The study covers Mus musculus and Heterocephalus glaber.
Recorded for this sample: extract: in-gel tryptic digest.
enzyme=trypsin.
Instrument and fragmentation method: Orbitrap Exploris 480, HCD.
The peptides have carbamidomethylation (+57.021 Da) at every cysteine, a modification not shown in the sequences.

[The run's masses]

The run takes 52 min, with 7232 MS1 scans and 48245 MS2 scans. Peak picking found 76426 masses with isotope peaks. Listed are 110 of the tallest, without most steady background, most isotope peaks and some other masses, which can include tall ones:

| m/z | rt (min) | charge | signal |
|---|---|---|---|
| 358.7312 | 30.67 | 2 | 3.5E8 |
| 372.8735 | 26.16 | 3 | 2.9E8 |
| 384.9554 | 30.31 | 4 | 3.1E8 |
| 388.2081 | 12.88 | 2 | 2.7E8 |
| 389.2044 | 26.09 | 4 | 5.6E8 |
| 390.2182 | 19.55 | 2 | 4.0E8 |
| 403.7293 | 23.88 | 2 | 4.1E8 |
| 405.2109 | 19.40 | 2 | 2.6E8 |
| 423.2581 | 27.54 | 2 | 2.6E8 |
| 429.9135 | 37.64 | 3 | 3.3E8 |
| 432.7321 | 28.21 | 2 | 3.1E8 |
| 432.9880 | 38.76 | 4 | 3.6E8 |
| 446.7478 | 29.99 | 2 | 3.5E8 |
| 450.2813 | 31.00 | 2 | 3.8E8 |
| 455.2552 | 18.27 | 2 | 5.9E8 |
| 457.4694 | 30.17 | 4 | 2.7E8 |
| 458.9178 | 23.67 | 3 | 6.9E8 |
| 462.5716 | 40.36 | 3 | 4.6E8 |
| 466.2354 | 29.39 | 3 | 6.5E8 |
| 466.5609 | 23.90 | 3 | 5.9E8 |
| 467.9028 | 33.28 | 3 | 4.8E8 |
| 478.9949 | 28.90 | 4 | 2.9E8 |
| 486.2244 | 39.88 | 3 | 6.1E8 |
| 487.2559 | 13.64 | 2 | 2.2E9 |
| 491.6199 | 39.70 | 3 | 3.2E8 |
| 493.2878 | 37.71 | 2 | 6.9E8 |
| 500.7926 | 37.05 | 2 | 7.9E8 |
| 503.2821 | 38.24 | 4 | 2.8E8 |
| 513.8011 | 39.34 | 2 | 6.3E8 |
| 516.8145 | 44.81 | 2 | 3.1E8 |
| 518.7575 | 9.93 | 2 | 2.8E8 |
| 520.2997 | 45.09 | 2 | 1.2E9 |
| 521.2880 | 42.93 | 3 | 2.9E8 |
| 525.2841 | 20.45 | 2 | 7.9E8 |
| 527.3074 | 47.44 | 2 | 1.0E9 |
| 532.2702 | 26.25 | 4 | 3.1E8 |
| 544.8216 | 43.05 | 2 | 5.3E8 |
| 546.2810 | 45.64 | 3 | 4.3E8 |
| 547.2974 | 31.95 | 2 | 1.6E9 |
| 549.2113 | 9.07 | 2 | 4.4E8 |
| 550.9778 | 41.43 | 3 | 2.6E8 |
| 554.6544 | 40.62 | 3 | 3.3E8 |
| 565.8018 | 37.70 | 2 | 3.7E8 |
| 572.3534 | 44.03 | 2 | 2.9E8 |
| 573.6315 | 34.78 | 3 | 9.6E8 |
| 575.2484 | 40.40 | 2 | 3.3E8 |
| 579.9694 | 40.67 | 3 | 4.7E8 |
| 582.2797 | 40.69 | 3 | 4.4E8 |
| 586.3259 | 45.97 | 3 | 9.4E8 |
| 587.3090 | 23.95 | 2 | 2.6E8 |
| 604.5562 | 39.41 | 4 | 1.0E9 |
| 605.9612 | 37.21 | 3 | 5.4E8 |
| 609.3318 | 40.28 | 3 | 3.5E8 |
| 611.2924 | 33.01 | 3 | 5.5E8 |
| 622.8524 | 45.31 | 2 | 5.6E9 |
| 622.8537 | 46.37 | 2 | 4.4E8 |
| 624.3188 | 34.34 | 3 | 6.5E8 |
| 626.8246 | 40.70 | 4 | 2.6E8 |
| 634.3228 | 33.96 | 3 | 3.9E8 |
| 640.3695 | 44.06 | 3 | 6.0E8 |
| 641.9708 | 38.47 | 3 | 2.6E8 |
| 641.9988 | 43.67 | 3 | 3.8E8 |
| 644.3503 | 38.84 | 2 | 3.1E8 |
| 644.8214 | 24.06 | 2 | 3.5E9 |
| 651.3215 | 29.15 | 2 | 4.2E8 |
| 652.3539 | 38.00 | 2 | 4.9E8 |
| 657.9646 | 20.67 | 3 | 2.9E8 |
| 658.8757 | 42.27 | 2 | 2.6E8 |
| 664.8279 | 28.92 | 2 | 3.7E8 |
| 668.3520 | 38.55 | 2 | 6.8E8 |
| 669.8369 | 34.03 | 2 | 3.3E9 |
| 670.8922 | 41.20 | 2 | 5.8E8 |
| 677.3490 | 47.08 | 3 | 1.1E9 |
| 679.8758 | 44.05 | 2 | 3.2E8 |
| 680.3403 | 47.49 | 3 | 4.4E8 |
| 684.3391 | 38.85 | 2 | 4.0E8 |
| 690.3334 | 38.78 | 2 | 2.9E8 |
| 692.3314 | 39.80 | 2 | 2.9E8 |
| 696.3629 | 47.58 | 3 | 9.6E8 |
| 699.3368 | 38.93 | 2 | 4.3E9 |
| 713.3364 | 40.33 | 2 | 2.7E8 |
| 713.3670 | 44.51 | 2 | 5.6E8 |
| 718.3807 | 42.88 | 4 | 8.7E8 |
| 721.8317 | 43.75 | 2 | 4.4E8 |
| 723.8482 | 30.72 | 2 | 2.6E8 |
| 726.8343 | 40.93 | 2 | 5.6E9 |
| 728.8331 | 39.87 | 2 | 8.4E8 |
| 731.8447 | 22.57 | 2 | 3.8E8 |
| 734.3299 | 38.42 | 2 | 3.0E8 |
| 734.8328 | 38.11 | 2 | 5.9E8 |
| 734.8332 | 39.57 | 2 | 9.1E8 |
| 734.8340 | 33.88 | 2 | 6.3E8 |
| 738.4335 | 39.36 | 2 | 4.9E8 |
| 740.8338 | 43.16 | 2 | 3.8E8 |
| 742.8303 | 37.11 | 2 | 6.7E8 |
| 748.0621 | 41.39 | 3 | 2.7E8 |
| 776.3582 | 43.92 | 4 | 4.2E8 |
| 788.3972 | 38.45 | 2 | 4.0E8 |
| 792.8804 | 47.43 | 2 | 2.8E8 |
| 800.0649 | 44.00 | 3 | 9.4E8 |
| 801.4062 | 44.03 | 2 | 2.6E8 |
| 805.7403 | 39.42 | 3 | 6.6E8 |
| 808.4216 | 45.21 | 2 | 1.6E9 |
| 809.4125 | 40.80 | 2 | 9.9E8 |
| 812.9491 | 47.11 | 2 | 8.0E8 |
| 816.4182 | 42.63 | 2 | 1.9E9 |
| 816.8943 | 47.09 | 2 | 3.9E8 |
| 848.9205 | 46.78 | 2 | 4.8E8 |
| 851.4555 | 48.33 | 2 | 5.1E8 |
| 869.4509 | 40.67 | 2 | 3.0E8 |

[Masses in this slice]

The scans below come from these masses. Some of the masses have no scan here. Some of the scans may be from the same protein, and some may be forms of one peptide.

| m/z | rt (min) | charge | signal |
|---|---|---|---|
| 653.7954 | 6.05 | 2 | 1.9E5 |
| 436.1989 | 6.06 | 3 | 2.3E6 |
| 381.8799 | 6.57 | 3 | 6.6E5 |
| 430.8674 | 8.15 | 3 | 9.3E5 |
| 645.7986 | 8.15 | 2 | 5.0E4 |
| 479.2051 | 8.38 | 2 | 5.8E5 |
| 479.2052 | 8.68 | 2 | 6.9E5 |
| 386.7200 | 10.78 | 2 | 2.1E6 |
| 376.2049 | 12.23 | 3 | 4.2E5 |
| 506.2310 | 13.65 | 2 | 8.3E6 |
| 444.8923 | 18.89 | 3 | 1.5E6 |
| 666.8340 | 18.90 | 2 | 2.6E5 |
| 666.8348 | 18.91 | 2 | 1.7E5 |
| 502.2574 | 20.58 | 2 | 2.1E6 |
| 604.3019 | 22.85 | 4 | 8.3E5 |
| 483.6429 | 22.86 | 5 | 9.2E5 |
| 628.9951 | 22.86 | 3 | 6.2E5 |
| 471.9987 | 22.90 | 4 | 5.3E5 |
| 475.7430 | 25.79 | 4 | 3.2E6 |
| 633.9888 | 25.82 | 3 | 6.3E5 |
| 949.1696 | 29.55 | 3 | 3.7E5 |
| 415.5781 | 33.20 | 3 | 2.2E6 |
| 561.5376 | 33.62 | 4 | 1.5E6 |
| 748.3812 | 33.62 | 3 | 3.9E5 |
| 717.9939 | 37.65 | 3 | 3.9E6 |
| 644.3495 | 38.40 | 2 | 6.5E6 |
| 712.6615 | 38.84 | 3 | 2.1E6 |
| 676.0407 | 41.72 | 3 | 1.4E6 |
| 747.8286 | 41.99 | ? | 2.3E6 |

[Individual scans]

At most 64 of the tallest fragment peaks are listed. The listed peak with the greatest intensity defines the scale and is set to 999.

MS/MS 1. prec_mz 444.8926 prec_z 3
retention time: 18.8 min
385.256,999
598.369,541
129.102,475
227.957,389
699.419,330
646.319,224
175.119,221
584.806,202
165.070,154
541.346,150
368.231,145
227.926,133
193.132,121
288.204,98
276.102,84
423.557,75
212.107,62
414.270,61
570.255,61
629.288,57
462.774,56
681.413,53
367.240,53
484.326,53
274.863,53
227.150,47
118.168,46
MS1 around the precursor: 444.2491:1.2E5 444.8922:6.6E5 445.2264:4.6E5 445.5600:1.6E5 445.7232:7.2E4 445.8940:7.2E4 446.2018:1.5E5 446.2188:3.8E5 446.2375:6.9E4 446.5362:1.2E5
Top hit: M[Oxidation]QDDKTGGVPIR (high)
Source protein: Regulator of G-protein signaling 6 (Rgs6, Q9Z2H2, Mus musculus)
Peak labels: y3 = 385.256, y6 = 598.369, y7 = 699.419, y1 = 175.119, y11-17^2 = 584.806, y5 = 541.346, y3-17 = 368.231, y3^2 = 193.132, y2 = 288.204, b2 = 276.102, precursor-64^3 = 423.557, b5-64 = 570.255, y7-18 = 681.413, y4 = 484.326

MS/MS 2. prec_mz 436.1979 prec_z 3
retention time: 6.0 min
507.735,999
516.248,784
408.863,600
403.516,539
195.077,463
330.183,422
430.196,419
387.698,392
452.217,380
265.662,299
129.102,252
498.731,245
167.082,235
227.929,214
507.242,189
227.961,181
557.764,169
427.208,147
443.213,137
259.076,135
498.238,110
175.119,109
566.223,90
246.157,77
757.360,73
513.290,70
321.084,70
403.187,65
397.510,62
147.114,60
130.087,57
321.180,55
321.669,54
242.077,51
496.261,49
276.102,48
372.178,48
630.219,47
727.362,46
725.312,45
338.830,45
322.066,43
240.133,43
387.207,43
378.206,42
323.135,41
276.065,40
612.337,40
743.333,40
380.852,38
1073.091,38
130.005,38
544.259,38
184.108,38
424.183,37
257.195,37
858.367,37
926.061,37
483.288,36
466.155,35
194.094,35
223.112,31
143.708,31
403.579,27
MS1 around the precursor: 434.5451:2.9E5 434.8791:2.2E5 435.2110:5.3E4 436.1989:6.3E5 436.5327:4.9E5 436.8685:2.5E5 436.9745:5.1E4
Top hit: QM[Oxidation]QEDEQRAR (high)
Source protein: Paralemmin-1 (GW7_08105, G5C5W8, Heterocephalus glaber)
Peak labels: y8-17^2 = 507.735, y8^2 = 516.248, y5^2 = 330.183, precursor-18^3 = 430.196, y6^2 = 387.698, y7^2 = 452.217, y4^2 = 265.662, y8-18^2 = 507.242, y7-18^2 = 443.213, b2-17 = 259.076, y1 = 175.119, y2 = 246.157, y6-17 = 757.360, y4-17 = 513.290, y5-18^2 = 321.180, y5-17^2 = 321.669, b2 = 276.102, b5-18 = 630.219

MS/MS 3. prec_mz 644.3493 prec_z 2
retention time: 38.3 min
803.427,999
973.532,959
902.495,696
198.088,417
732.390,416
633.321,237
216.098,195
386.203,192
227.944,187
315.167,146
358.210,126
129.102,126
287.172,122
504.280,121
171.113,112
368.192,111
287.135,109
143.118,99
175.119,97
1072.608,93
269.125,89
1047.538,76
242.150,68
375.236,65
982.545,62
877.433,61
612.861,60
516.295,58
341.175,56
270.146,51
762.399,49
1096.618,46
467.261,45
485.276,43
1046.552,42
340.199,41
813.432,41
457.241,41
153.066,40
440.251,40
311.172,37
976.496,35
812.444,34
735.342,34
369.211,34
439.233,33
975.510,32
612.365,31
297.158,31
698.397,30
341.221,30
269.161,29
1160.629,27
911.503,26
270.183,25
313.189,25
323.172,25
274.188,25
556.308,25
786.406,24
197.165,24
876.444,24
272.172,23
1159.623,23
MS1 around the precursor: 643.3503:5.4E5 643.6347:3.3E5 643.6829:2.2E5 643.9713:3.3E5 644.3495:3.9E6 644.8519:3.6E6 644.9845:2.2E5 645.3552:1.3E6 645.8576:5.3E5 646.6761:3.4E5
Top hit: GSAVAVAVEETVR (high)
Source protein: Paralemmin-1 (GW7_08105, G5C5W8, Heterocephalus glaber)
Peak labels: y7 = 803.427, y9 = 973.532, y8 = 902.495, b3-18 = 198.088, y6 = 732.390, y5 = 633.321, b3 = 216.098, b5 = 386.203, b4 = 315.167, y3-17 = 358.210, a4 = 287.172, y4 = 504.280, internal AV = 171.113, b5-18 = 368.192, internal AV-28 = 143.118, y1 = 175.119, y10 = 1072.608, internal AVA = 242.150, y3 = 375.236, b6-18 = 467.261, b6 = 485.276, b4-18 = 297.158, internal AVAV = 341.221, internal VAV = 270.183, y2 = 274.188, b7 = 556.308, y7-17 = 786.406

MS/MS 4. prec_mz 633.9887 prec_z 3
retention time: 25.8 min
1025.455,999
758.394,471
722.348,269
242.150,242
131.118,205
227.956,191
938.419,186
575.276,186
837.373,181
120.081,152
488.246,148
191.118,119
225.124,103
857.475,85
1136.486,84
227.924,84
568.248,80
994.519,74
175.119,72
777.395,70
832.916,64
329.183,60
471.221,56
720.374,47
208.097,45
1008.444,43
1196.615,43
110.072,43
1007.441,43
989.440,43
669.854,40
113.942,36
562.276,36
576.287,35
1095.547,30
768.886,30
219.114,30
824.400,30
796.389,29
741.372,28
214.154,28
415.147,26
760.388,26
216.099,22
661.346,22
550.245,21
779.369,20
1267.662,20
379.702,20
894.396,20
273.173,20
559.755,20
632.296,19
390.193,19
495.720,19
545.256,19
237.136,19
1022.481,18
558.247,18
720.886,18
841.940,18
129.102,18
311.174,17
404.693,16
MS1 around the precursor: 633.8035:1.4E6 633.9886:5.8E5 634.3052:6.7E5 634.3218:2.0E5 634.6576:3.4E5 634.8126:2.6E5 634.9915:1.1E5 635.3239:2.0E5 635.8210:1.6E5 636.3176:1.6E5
Top hit: AFQNTAATTHVPVSHYR (high)
Source protein: Phosphorylated adapter RNA export protein (Phax, A0AAX6TMC4, Heterocephalus glaber)
Peak labels: y6 = 758.394, immonium F = 120.081, a2 = 191.118, y7 = 857.475, y8 = 994.519, y1 = 175.119, y14^2 = 777.395, y15-17^2 = 832.916, y13^2 = 720.374, y10 = 1196.615, immonium H = 110.072, b13^2 = 669.854, y4 = 562.276, y14-17^2 = 768.886, b2 = 219.114, y6-17 = 741.372, y5 = 661.346, y11 = 1267.662, y6^2 = 379.702, y4-17 = 545.256
Apparently also in the isolation window: LQSTDFSPSER, charge 2, m/z 633.80; its peaks: b2 = 242.150, b3 = 329.183, y4 = 488.246, y5 = 575.276, y6 = 722.348, y7 = 837.373, y8 = 938.419, y9 = 1025.455

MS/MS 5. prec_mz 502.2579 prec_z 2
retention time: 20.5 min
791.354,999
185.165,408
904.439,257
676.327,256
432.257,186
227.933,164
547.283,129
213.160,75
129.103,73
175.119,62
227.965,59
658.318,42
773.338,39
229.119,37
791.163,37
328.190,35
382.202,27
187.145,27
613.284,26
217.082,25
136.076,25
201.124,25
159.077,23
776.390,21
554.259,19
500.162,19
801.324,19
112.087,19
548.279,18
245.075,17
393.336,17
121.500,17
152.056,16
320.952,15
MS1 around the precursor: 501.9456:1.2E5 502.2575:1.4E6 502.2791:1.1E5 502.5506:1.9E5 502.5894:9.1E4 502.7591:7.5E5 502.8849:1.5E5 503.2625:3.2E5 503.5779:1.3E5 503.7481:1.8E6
Top hit: VLDEDSAVR (high)
Source protein: Phosphorylated adapter RNA export protein (Phax, A0AAX6TMC4, Heterocephalus glaber)
Peak labels: y7 = 791.354, a2 = 185.165, y8 = 904.439, y6 = 676.327, y4 = 432.257, y5 = 547.283, b2 = 213.160, y1 = 175.119, y6-18 = 658.318, y7-18 = 773.338, internal LD = 229.119, b3 = 328.190, internal DE-28 = 217.082, internal LD-28 = 201.124, internal SA = 159.077, immonium R-17 = 112.087, internal DE = 245.075

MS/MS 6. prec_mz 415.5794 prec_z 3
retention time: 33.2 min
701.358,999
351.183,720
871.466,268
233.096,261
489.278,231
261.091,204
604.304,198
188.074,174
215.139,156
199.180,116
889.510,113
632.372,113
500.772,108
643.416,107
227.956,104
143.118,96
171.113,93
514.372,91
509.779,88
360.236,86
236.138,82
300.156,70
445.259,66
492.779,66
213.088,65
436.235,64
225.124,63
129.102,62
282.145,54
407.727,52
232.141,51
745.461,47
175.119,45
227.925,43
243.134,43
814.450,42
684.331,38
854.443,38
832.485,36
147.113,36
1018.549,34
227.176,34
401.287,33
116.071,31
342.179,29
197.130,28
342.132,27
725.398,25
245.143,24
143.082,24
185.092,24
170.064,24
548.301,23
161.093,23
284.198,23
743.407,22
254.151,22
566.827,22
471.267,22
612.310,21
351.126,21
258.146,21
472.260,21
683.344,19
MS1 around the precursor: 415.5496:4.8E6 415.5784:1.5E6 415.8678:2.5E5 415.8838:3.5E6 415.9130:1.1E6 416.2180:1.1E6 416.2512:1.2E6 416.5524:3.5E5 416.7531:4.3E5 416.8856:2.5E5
Top hit: LLEGSISRLEK (fairly high)
Source protein: Paralemmin-1 (GW7_08105, G5C5W8, Heterocephalus glaber)
Peak labels: a2 = 199.180, y8 = 889.510, y5 = 632.372, y9-18^2 = 500.772, y9^2 = 509.779, y8^2 = 445.259, y1-18 = 129.102, y6 = 745.461, y7 = 832.485, y1 = 147.113, y9 = 1018.549, b2 = 227.176, y2-18 = 258.146
Apparently also in the isolation window: MEIGLPDEKGR, charge 3, m/z 415.55; its peaks: y1 = 175.119, y2 = 232.141, b2 = 261.091, y3 = 360.236, y4 = 489.278, y5 = 604.304, y6 = 701.358, y8 = 871.466

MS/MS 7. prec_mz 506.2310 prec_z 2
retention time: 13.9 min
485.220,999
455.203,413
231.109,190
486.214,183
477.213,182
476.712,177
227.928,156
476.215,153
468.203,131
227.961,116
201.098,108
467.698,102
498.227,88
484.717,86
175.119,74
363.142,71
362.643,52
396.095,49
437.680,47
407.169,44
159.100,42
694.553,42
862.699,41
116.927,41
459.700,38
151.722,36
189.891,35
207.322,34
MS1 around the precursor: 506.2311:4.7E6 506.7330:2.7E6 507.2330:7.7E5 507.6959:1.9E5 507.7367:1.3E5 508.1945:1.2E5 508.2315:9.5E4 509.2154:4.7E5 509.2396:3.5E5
Top hit: unknown

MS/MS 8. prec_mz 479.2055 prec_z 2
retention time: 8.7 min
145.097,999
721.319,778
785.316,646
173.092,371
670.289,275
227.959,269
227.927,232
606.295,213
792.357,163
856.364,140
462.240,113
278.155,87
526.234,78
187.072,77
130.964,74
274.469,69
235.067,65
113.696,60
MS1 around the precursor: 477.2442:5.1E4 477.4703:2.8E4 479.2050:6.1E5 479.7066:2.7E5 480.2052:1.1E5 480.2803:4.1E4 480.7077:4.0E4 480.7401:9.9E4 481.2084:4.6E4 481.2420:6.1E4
Top hit: TADGSTM[Oxidation]MK (fairly high); else TADGSTMM[Oxidation]K (very low)
Source protein: Paralemmin-1 (GW7_08105, G5C5W8, Heterocephalus glaber)
Peak labels for the first candidate: a2 = 145.097, y7-64 = 721.319, y7 = 785.316, b2 = 173.092, y6 = 670.289, y6-64 = 606.295, y8-64 = 792.357, y8 = 856.364, y4-64 = 462.240, y2 = 278.155, y4 = 526.234, internal AD = 187.072

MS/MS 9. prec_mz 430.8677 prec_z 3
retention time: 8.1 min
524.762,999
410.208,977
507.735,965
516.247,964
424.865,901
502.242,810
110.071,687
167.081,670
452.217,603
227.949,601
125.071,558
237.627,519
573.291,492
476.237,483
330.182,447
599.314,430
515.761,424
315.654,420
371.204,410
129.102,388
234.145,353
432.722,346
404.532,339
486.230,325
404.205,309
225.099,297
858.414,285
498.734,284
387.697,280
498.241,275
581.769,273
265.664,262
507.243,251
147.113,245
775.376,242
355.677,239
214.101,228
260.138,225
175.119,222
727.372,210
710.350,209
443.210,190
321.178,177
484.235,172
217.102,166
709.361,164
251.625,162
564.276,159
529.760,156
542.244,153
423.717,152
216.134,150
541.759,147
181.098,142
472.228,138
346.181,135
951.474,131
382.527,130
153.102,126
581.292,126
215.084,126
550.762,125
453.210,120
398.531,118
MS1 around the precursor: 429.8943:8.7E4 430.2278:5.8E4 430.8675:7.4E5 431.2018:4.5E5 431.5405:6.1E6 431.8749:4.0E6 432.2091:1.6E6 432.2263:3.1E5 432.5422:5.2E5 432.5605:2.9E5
Relative to scan 2, the neutral mass is about 15.99 Da lighter. Shared peaks include scan 2's y1, y4^2, y5^2, y6^2, y7^2 and y8^2.
Top hit: QMQEDEQRAR (high)
Source protein: Paralemmin-1 (GW7_08105, G5C5W8, Heterocephalus glaber)
Peak labels: y8-17^2 = 507.735, y8^2 = 516.247, precursor-18^3 = 424.865, y7^2 = 452.217, y5^2 = 330.182, y6^2 = 387.697, y9^2 = 581.769, y4^2 = 265.664, y8-18^2 = 507.243, y1 = 175.119, y7-18^2 = 443.210, y5-18^2 = 321.178
Apparently also in the isolation window: M[Oxidation]PPSHQLDHSK, charge 3, m/z 431.54; its peaks: y1 = 147.113, y2 = 234.145, y3 = 371.204, y4 = 486.230, y5 = 599.314, y6 = 727.372

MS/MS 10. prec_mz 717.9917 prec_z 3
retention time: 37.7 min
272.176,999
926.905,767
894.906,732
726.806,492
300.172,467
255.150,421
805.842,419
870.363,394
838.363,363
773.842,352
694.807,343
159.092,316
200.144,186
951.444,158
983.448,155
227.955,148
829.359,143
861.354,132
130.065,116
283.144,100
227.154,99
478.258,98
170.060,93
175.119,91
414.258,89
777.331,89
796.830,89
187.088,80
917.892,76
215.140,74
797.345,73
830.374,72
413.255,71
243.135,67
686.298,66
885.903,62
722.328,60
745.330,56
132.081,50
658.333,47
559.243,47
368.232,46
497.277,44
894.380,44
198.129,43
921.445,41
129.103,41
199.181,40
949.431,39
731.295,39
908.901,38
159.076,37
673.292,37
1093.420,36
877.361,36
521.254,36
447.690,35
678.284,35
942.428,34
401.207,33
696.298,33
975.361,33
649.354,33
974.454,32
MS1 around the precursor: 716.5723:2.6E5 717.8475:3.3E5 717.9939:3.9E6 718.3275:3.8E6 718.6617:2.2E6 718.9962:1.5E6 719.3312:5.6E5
Top hit: WLLEGTPSSASEGDEDM[Oxidation]RR (high)
Source protein: Paralemmin-1 (GW7_08105, G5C5W8, Heterocephalus glaber)
Peak labels: a2 = 272.176, y17^2 = 926.905, y17-64^2 = 894.906, y13^2 = 726.806, b2 = 300.172, y15^2 = 805.842, y16^2 = 870.363, y16-64^2 = 838.363, y15-64^2 = 773.842, y13-64^2 = 694.807, immonium W = 159.092, y18-64^2 = 951.444, y18^2 = 983.448, y16-18^2 = 861.354, y3 = 478.258, y1 = 175.119, y3-64 = 414.258, y14^2 = 777.331, y15-18^2 = 796.830, y17-18^2 = 917.892, internal LE-28 = 215.140, y7-64 = 830.374, b3 = 413.255, internal LE = 243.135, y5 = 722.328, y14-64^2 = 745.330, y5-64 = 658.333, y7 = 894.380, internal GT = 159.076, y9-17 = 1093.420, y7^2 = 447.690, y12^2 = 678.284, internal LEGT = 401.207

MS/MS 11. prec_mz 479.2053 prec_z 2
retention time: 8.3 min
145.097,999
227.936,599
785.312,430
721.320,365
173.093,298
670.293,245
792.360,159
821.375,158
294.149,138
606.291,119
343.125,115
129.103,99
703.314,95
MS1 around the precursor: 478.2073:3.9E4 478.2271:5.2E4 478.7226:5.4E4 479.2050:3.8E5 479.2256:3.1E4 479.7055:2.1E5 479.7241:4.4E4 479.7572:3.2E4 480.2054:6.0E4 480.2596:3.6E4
Same precursor as scan 8 and at about the same time. A modification may sit on another residue here, which would move the fragments between the two sites. Recurring here: that scan's b2, y6 and y7.
Top hit: TADGSTMM[Oxidation]K (medium); else TADGSTM[Oxidation]MK (very low)
Source protein: Paralemmin-1 (GW7_08105, G5C5W8, Heterocephalus glaber)
Peak labels for the first candidate: a2 = 145.097, y7 = 785.312, y7-64 = 721.320, b2 = 173.093, y6 = 670.293, y8-64 = 792.360, y2 = 294.149, y6-64 = 606.291, y1-18 = 129.103

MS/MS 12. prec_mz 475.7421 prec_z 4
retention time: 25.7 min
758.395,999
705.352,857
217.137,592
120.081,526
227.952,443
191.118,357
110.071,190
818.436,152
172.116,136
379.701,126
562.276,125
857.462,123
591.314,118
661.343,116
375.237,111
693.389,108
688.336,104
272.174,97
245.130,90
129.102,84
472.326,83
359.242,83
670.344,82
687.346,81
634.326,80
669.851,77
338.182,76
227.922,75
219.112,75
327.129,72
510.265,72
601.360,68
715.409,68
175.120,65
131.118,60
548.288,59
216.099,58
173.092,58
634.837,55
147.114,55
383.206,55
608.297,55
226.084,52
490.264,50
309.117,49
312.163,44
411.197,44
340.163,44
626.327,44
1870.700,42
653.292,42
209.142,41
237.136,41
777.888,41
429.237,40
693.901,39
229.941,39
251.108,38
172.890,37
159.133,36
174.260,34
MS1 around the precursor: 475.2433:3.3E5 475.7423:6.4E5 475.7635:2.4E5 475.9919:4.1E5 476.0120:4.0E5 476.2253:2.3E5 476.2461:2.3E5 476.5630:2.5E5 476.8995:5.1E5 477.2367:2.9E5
The same neutral mass as scan 4, at another charge and at about the same time. Shared peaks include that scan's b2, b13^2, y1, y4, y5, y6, y6^2 and y7.
Top hit: AFQNTAATTHVPVSHYR (high)
Source protein: Phosphorylated adapter RNA export protein (Phax, A0AAX6TMC4, Heterocephalus glaber)
Peak labels: y6 = 758.395, immonium F = 120.081, a2 = 191.118, immonium H = 110.071, y6^2 = 379.701, y4 = 562.276, y7 = 857.462, y5 = 661.343, y11^2 = 634.326, b13^2 = 669.851, y2 = 338.182, b2 = 219.112, y1 = 175.120, y9^2 = 548.288, internal ATTH = 411.197, internal TTH = 340.163, y7^2 = 429.237

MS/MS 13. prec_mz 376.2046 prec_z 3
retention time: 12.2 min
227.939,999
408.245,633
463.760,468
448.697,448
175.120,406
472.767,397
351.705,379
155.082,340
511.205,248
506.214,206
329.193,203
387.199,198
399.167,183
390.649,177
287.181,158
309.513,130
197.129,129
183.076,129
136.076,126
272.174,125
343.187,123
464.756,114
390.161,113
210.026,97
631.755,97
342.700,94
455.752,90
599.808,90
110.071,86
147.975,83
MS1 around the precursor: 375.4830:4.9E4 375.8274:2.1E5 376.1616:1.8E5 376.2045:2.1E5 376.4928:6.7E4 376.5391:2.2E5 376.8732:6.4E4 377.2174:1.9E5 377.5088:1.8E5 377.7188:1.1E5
Top hit: [Gln->pyro-Glu]-QAEIENKRR (fairly high)
Source protein: Paralemmin-1 (GW7_08105, G5C5W8, Heterocephalus glaber)
Peak labels: y6^2 = 408.245, y7-18^2 = 463.760, y1 = 175.120, y7^2 = 472.767, y5^2 = 351.705, a2 = 155.082, y4^2 = 287.181, b2 = 183.076, y5-17^2 = 343.187, y5-18^2 = 342.700

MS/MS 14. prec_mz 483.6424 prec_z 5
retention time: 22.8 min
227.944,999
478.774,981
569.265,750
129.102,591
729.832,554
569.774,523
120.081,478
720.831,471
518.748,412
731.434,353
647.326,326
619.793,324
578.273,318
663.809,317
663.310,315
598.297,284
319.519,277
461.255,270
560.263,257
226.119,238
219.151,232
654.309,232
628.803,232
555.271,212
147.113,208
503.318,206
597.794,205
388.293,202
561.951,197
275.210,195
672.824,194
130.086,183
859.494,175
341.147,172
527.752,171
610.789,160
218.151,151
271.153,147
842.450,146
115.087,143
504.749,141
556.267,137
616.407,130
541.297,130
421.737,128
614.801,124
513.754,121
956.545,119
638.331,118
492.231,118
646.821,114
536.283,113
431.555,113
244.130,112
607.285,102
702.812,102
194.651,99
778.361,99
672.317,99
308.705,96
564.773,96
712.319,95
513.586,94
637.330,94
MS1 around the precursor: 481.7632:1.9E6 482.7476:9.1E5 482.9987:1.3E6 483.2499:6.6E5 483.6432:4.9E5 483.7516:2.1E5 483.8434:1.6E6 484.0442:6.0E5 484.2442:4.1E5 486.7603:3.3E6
Top hit: EEDRARPEATTSDPQDLDLKK (high)
Source protein: Paralemmin-1 (GW7_08105, G5C5W8, Heterocephalus glaber)
Peak labels: y8^2 = 478.774, b10-18^2 = 569.265, y1-18 = 129.102, b13^2 = 729.832, b13-18^2 = 720.831, b9-18^2 = 518.748, y6 = 731.434, b11-18^2 = 619.793, b10^2 = 578.273, b12-17^2 = 663.809, b12-18^2 = 663.310, y8^3 = 319.519, internal PQ = 226.119, b11^2 = 628.803, y1 = 147.113, y4 = 503.318, y3 = 388.293, y2 = 275.210, y1-17 = 130.086, y7 = 859.494, internal DPQ = 341.147, b9^2 = 527.752, y7-17 = 842.450, y5 = 616.407, y7-17^2 = 421.737, y8 = 956.545, b8^2 = 492.231, y9^2 = 536.283, y3^2 = 194.651, b14^2 = 778.361, b12^2 = 672.317, y5^2 = 308.705

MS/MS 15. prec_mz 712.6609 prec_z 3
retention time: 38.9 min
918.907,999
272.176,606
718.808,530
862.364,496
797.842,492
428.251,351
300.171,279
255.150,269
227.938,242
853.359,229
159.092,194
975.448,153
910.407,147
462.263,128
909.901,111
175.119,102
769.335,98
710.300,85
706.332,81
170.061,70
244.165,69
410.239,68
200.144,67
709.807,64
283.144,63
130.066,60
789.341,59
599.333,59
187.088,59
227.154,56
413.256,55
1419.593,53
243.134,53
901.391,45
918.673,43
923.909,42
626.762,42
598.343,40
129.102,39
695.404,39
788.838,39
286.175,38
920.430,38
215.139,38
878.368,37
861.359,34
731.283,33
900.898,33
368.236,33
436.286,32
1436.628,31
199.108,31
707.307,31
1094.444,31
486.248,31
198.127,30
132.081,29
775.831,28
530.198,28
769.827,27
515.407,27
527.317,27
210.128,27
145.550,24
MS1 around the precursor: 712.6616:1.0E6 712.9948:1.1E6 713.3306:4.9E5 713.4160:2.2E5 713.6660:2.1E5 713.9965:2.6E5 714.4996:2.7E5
Against scan 10, the neutral mass is about 15.99 Da lighter. Shared peaks include that scan's b2, b3 and y1. Shifted by that mass, divided by the ion's charge: scan 10's y3 to 462.263, y5 to 706.332, y13^2 to 718.808, y14^2 to 769.335, y15^2 to 797.842.
Top hit: WLLEGTPSSASEGDEDMRR (high)
Source protein: Paralemmin-1 (GW7_08105, G5C5W8, Heterocephalus glaber)
Peak labels: y17^2 = 918.907, a2 = 272.176, y13^2 = 718.808, y16^2 = 862.364, y15^2 = 797.842, b2 = 300.171, y16-18^2 = 853.359, immonium W = 159.092, y18^2 = 975.448, y17-18^2 13C = 910.407, y3 = 462.263, y17-18^2 = 909.901, y1 = 175.119, y14^2 = 769.335, y13-17^2 = 710.300, y5 = 706.332, y13-18^2 = 709.807, y15-18^2 13C = 789.341, b3 = 413.256, y13-17 = 1419.593, internal LE = 243.134, y11^2 = 626.762, y15-18^2 = 788.838, internal LE-28 = 215.139, y7-17 = 861.359, internal TP = 199.108

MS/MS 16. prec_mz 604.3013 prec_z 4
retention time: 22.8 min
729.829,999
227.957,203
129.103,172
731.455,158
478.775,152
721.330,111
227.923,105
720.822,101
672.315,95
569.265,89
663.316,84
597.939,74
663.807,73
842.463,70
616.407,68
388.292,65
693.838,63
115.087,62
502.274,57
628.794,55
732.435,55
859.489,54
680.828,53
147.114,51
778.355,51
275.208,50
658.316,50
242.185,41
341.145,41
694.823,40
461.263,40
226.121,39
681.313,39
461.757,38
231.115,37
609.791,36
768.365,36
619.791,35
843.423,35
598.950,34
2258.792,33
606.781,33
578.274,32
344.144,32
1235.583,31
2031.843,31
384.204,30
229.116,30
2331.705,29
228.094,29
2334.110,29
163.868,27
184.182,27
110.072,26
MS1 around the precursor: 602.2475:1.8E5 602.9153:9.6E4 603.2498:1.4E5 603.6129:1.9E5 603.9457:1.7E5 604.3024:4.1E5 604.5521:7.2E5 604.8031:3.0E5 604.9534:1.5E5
The same neutral mass as scan 14, at another charge and at about the same time. Shared peaks include scan 14's b13^2, b14^2, y1, y2, y3, y5, y7 and y8^2.
Top hit: EEDRARPEATTSDPQDLDLKK (fairly high)
Source protein: Paralemmin-1 (GW7_08105, G5C5W8, Heterocephalus glaber)
Peak labels: b13^2 = 729.829, y1-18 = 129.103, y8^2 = 478.775, b13-18^2 13C = 721.330, b13-18^2 = 720.822, b12^2 = 672.315, b10-18^2 = 569.265, b12-18^2 = 663.316, b12-17^2 = 663.807, y7-17 = 842.463, y5 = 616.407, y3 = 388.292, b11^2 = 628.794, y7 = 859.489, y1 = 147.114, b14^2 = 778.355, y2 = 275.208, internal LK = 242.185, internal DPQ = 341.145, internal PQ = 226.121, b11-18^2 = 619.791, b10^2 = 578.274, internal DLD = 344.144

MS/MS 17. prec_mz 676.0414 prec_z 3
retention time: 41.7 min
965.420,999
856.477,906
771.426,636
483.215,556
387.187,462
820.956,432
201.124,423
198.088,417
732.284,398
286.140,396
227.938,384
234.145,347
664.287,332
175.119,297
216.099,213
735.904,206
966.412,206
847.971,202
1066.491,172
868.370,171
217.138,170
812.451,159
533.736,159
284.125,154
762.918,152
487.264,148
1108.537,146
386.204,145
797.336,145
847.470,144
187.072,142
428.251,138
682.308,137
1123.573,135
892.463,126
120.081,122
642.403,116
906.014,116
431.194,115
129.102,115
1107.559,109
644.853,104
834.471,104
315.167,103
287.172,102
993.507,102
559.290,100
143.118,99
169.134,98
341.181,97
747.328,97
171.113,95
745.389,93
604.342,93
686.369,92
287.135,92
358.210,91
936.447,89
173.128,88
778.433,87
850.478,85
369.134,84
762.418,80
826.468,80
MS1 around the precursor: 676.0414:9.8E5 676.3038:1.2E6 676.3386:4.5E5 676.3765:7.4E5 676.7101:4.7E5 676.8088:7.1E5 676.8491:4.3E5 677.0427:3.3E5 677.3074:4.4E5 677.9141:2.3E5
Relative to scan 3, the neutral mass is about 738.42 Da heavier. Recurring here: that scan's b3, b4, b5 and y1.
Top hit: GSAVAVAVEETVRN[Deamidated]TPLRR (low); else GSAVAVAVEETVR[Deamidated]NTPLRR (very low)
Source protein: Paralemmin-1 (GW7_08105, G5C5W8, Heterocephalus glaber)
Peak labels for the first candidate: y15^2 = 856.477, y13^2 = 771.426, y14^2 = 820.956, b3-18 = 198.088, y1 = 175.119, b3 = 216.099, y12^2 = 735.904, y15-17^2 = 847.971, y14-17^2 = 812.451, y13-17^2 = 762.918, b5 = 386.204, y15-18^2 = 847.470, y5 = 642.403, y16^2 = 906.014, b4 = 315.167, a4 = 287.172, y16^3 = 604.342, y11^2 = 686.369, a5 = 358.210, y13-18^2 = 762.418

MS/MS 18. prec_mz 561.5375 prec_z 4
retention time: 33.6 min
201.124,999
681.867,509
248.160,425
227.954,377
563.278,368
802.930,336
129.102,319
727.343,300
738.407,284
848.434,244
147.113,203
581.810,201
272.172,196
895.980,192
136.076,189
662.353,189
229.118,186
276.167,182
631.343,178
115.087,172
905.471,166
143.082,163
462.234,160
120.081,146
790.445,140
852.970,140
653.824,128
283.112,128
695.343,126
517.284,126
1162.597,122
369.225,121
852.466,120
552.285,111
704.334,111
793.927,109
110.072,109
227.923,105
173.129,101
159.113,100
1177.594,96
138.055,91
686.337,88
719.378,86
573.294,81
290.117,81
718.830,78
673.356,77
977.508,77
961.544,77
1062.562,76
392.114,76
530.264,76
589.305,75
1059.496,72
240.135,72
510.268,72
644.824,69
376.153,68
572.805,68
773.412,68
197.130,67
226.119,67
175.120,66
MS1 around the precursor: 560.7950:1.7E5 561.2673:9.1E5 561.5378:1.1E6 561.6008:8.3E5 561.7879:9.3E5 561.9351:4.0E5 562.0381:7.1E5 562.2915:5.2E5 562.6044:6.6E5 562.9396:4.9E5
Top hit: AAM[Oxidation]YSVEITVEKDKVTGETR (high)
Source protein: Paralemmin-1 (GW7_08105, G5C5W8, Heterocephalus glaber)
Peak labels: internal TV = 201.124, y12^2 = 681.867, y5 = 563.278, y14^2 = 802.930, b13^2 = 727.343, y13^2 = 738.407, y10^2 = 581.810, y16^2 = 895.980, immonium Y = 136.076, y6 = 662.353, internal VE = 229.118, y2 = 276.167, y11^2 = 631.343, a2 = 115.087, y8 = 905.471, b2 = 143.082, y4 = 462.234, y7 = 790.445, y15^2 13C = 852.970, y9^2 = 517.284, y10 = 1162.597, y15^2 = 852.466, y14-18^2 = 793.927, internal TV-28 = 173.129, y10-17^2 = 573.294, b3 = 290.117, b13-17^2 = 718.830, y12-17^2 = 673.356, y17^2 = 977.508, y10-18^2 = 572.805, y7-17 = 773.412, b3-64 = 226.119, y1 = 175.120

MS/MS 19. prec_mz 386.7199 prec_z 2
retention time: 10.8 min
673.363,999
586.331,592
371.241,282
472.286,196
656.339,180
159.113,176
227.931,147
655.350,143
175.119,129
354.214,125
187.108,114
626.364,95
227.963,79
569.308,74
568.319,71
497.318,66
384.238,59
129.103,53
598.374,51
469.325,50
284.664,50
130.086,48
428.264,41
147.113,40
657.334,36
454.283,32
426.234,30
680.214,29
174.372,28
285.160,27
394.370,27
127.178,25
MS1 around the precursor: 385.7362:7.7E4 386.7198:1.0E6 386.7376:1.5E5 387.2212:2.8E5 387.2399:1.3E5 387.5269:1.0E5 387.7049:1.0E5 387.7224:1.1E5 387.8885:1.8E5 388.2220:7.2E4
Top hit: VSNTPVR (high)
Source protein: Paralemmin-1 (GW7_08105, G5C5W8, Heterocephalus glaber)
Peak labels: y6 = 673.363, y5 = 586.331, y3 = 371.241, y4 = 472.286, y6-17 = 656.339, a2 = 159.113, y6-18 = 655.350, y1 = 175.119, y3-17 = 354.214, b2 = 187.108, y5-17 = 569.308, y5-18 = 568.319, y5-18^2 = 284.664, y4-18 = 454.283, y5-17^2 = 285.160

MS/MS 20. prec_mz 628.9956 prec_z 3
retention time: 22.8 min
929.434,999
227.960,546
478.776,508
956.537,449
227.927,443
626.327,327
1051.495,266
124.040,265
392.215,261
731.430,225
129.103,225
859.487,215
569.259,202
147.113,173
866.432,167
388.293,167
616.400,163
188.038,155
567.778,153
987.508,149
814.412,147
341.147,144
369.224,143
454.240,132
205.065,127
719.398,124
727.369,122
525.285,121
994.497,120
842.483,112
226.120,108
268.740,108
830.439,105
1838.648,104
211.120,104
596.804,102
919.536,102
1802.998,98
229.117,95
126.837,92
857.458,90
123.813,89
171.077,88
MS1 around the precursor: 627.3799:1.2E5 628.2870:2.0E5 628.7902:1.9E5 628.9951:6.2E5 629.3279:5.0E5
Relative to scan 14, this peptide measures about 529.21 Da lighter. The peaks in common include scan 14's y1, y3, y5, y6, y7, y8 and y8^2.
Top hit: ARPEATTSDPQDLDLKK (high)
Source protein: Paralemmin-1 (GW7_08105, G5C5W8, Heterocephalus glaber)
Peak labels: b9 = 929.434, y8^2 = 478.776, y8 = 956.537, b6 = 626.327, y6 = 731.430, y1-18 = 129.103, y7 = 859.487, b11-17^2 = 569.259, y1 = 147.113, y3 = 388.293, y5 = 616.400, b8 = 814.412, internal DPQ = 341.147, b4 = 454.240, b7 = 727.369, b5 = 525.285, internal PQ = 226.120, b2-17 = 211.120, internal DL = 229.117

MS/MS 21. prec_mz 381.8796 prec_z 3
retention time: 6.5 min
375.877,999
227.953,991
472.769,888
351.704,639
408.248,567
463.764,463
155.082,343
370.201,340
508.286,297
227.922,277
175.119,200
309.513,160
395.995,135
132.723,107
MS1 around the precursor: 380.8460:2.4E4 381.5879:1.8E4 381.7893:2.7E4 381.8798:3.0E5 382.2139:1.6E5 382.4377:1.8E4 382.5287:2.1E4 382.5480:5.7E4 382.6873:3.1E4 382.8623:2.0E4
Relative to scan 13, this peptide measures about 17.03 Da heavier. Recurring here: scan 13's y1, y5^2, y6^2 and y7^2.
Top hit: QAEIENKRR (fairly high)
Source protein: Paralemmin-1 (GW7_08105, G5C5W8, Heterocephalus glaber)
Peak labels: precursor-18^3 = 375.877, y7^2 = 472.769, y5^2 = 351.704, y6^2 = 408.248, y7-18^2 = 463.764, y8^2 = 508.286, y1 = 175.119

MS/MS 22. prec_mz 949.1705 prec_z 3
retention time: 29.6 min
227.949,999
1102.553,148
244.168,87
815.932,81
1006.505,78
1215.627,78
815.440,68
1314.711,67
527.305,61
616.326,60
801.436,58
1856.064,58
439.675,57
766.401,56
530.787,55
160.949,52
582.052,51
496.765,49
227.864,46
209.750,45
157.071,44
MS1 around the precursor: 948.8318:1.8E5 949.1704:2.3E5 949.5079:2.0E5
Top hit: APAPSPAREEPKAEVVLNSQQTAAGTPK as its M+1 isotope (low)
Source protein: Paralemmin-1 (GW7_08105, G5C5W8, Heterocephalus glaber), if the peptide is right
Peak labels: y11 = 1102.553, y2 = 244.168, b10 = 1006.505, y12 = 1215.627, b16^2 = 815.440, y13 = 1314.711, b12^2 = 616.326

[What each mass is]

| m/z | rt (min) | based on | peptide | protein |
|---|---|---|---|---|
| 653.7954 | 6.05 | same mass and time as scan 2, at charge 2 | QM[Oxidation]QEDEQRAR | Paralemmin-1 (G5C5W8) |
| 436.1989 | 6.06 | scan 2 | QM[Oxidation]QEDEQRAR | Paralemmin-1 (G5C5W8) |
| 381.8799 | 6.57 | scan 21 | QAEIENKRR | Paralemmin-1 (G5C5W8) |
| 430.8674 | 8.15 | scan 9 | QMQEDEQRAR | Paralemmin-1 (G5C5W8) |
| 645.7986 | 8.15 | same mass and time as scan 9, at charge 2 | QMQEDEQRAR | Paralemmin-1 (G5C5W8) |
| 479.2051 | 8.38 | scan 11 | TADGSTMM[Oxidation]K (site uncertain) | Paralemmin-1 (G5C5W8) |
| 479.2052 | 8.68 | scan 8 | TADGSTM[Oxidation]MK (site uncertain) | Paralemmin-1 (G5C5W8) |
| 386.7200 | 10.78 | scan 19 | VSNTPVR | Paralemmin-1 (G5C5W8) |
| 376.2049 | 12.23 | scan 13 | [Gln->pyro-Glu]-QAEIENKRR | Paralemmin-1 (G5C5W8) |
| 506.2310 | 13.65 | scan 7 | unknown | - |
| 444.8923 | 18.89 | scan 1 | M[Oxidation]QDDKTGGVPIR | Rgs6 |
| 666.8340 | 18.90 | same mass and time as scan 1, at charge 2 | M[Oxidation]QDDKTGGVPIR | Rgs6 |
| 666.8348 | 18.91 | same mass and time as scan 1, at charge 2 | M[Oxidation]QDDKTGGVPIR | Rgs6 |
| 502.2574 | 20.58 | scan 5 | VLDEDSAVR | Phax |
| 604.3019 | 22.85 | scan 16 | EEDRARPEATTSDPQDLDLKK | Paralemmin-1 (G5C5W8) |
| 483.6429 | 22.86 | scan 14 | EEDRARPEATTSDPQDLDLKK | Paralemmin-1 (G5C5W8) |
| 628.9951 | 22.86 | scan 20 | ARPEATTSDPQDLDLKK | Paralemmin-1 (G5C5W8) |
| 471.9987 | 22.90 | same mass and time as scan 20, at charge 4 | ARPEATTSDPQDLDLKK | Paralemmin-1 (G5C5W8) |
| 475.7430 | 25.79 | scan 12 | AFQNTAATTHVPVSHYR | Phax |
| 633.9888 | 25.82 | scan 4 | AFQNTAATTHVPVSHYR | Phax |
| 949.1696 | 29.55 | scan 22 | APAPSPAREEPKAEVVLNSQQTAAGTPK as its M+1 isotope (uncertain) | Paralemmin-1 (G5C5W8), if the peptide is right |
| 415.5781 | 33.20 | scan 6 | LLEGSISRLEK | Paralemmin-1 (G5C5W8) |
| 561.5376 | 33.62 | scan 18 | AAM[Oxidation]YSVEITVEKDKVTGETR | Paralemmin-1 (G5C5W8) |
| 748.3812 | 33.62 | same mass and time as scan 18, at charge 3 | AAM[Oxidation]YSVEITVEKDKVTGETR | Paralemmin-1 (G5C5W8) |
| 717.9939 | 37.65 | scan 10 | WLLEGTPSSASEGDEDM[Oxidation]RR | Paralemmin-1 (G5C5W8) |
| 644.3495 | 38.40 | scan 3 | GSAVAVAVEETVR | Paralemmin-1 (G5C5W8) |
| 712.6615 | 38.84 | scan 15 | WLLEGTPSSASEGDEDMRR | Paralemmin-1 (G5C5W8) |
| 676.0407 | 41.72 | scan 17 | GSAVAVAVEETVRN[Deamidated]TPLRR (site uncertain) | Paralemmin-1 (G5C5W8) |
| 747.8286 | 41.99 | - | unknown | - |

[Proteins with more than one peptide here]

- Scans 2, 3, 6, 8, 9, 10, 11, 13, 14, 15, 16, 17, 18, 19, 20 and 21: 11 peptides of Paralemmin-1 (GW7_08105, G5C5W8, Heterocephalus glaber). These scans cover residues 104-112, 133-172, 230-265, 340-358 and 445-465 of its 474 residues. Scan 22 may belong here too.
- Scans 4, 5 and 12: 2 peptides of Phosphorylated adapter RNA export protein (Phax, A0AAX6TMC4, Heterocephalus glaber). These scans cover residues 53-78 of its 443 residues.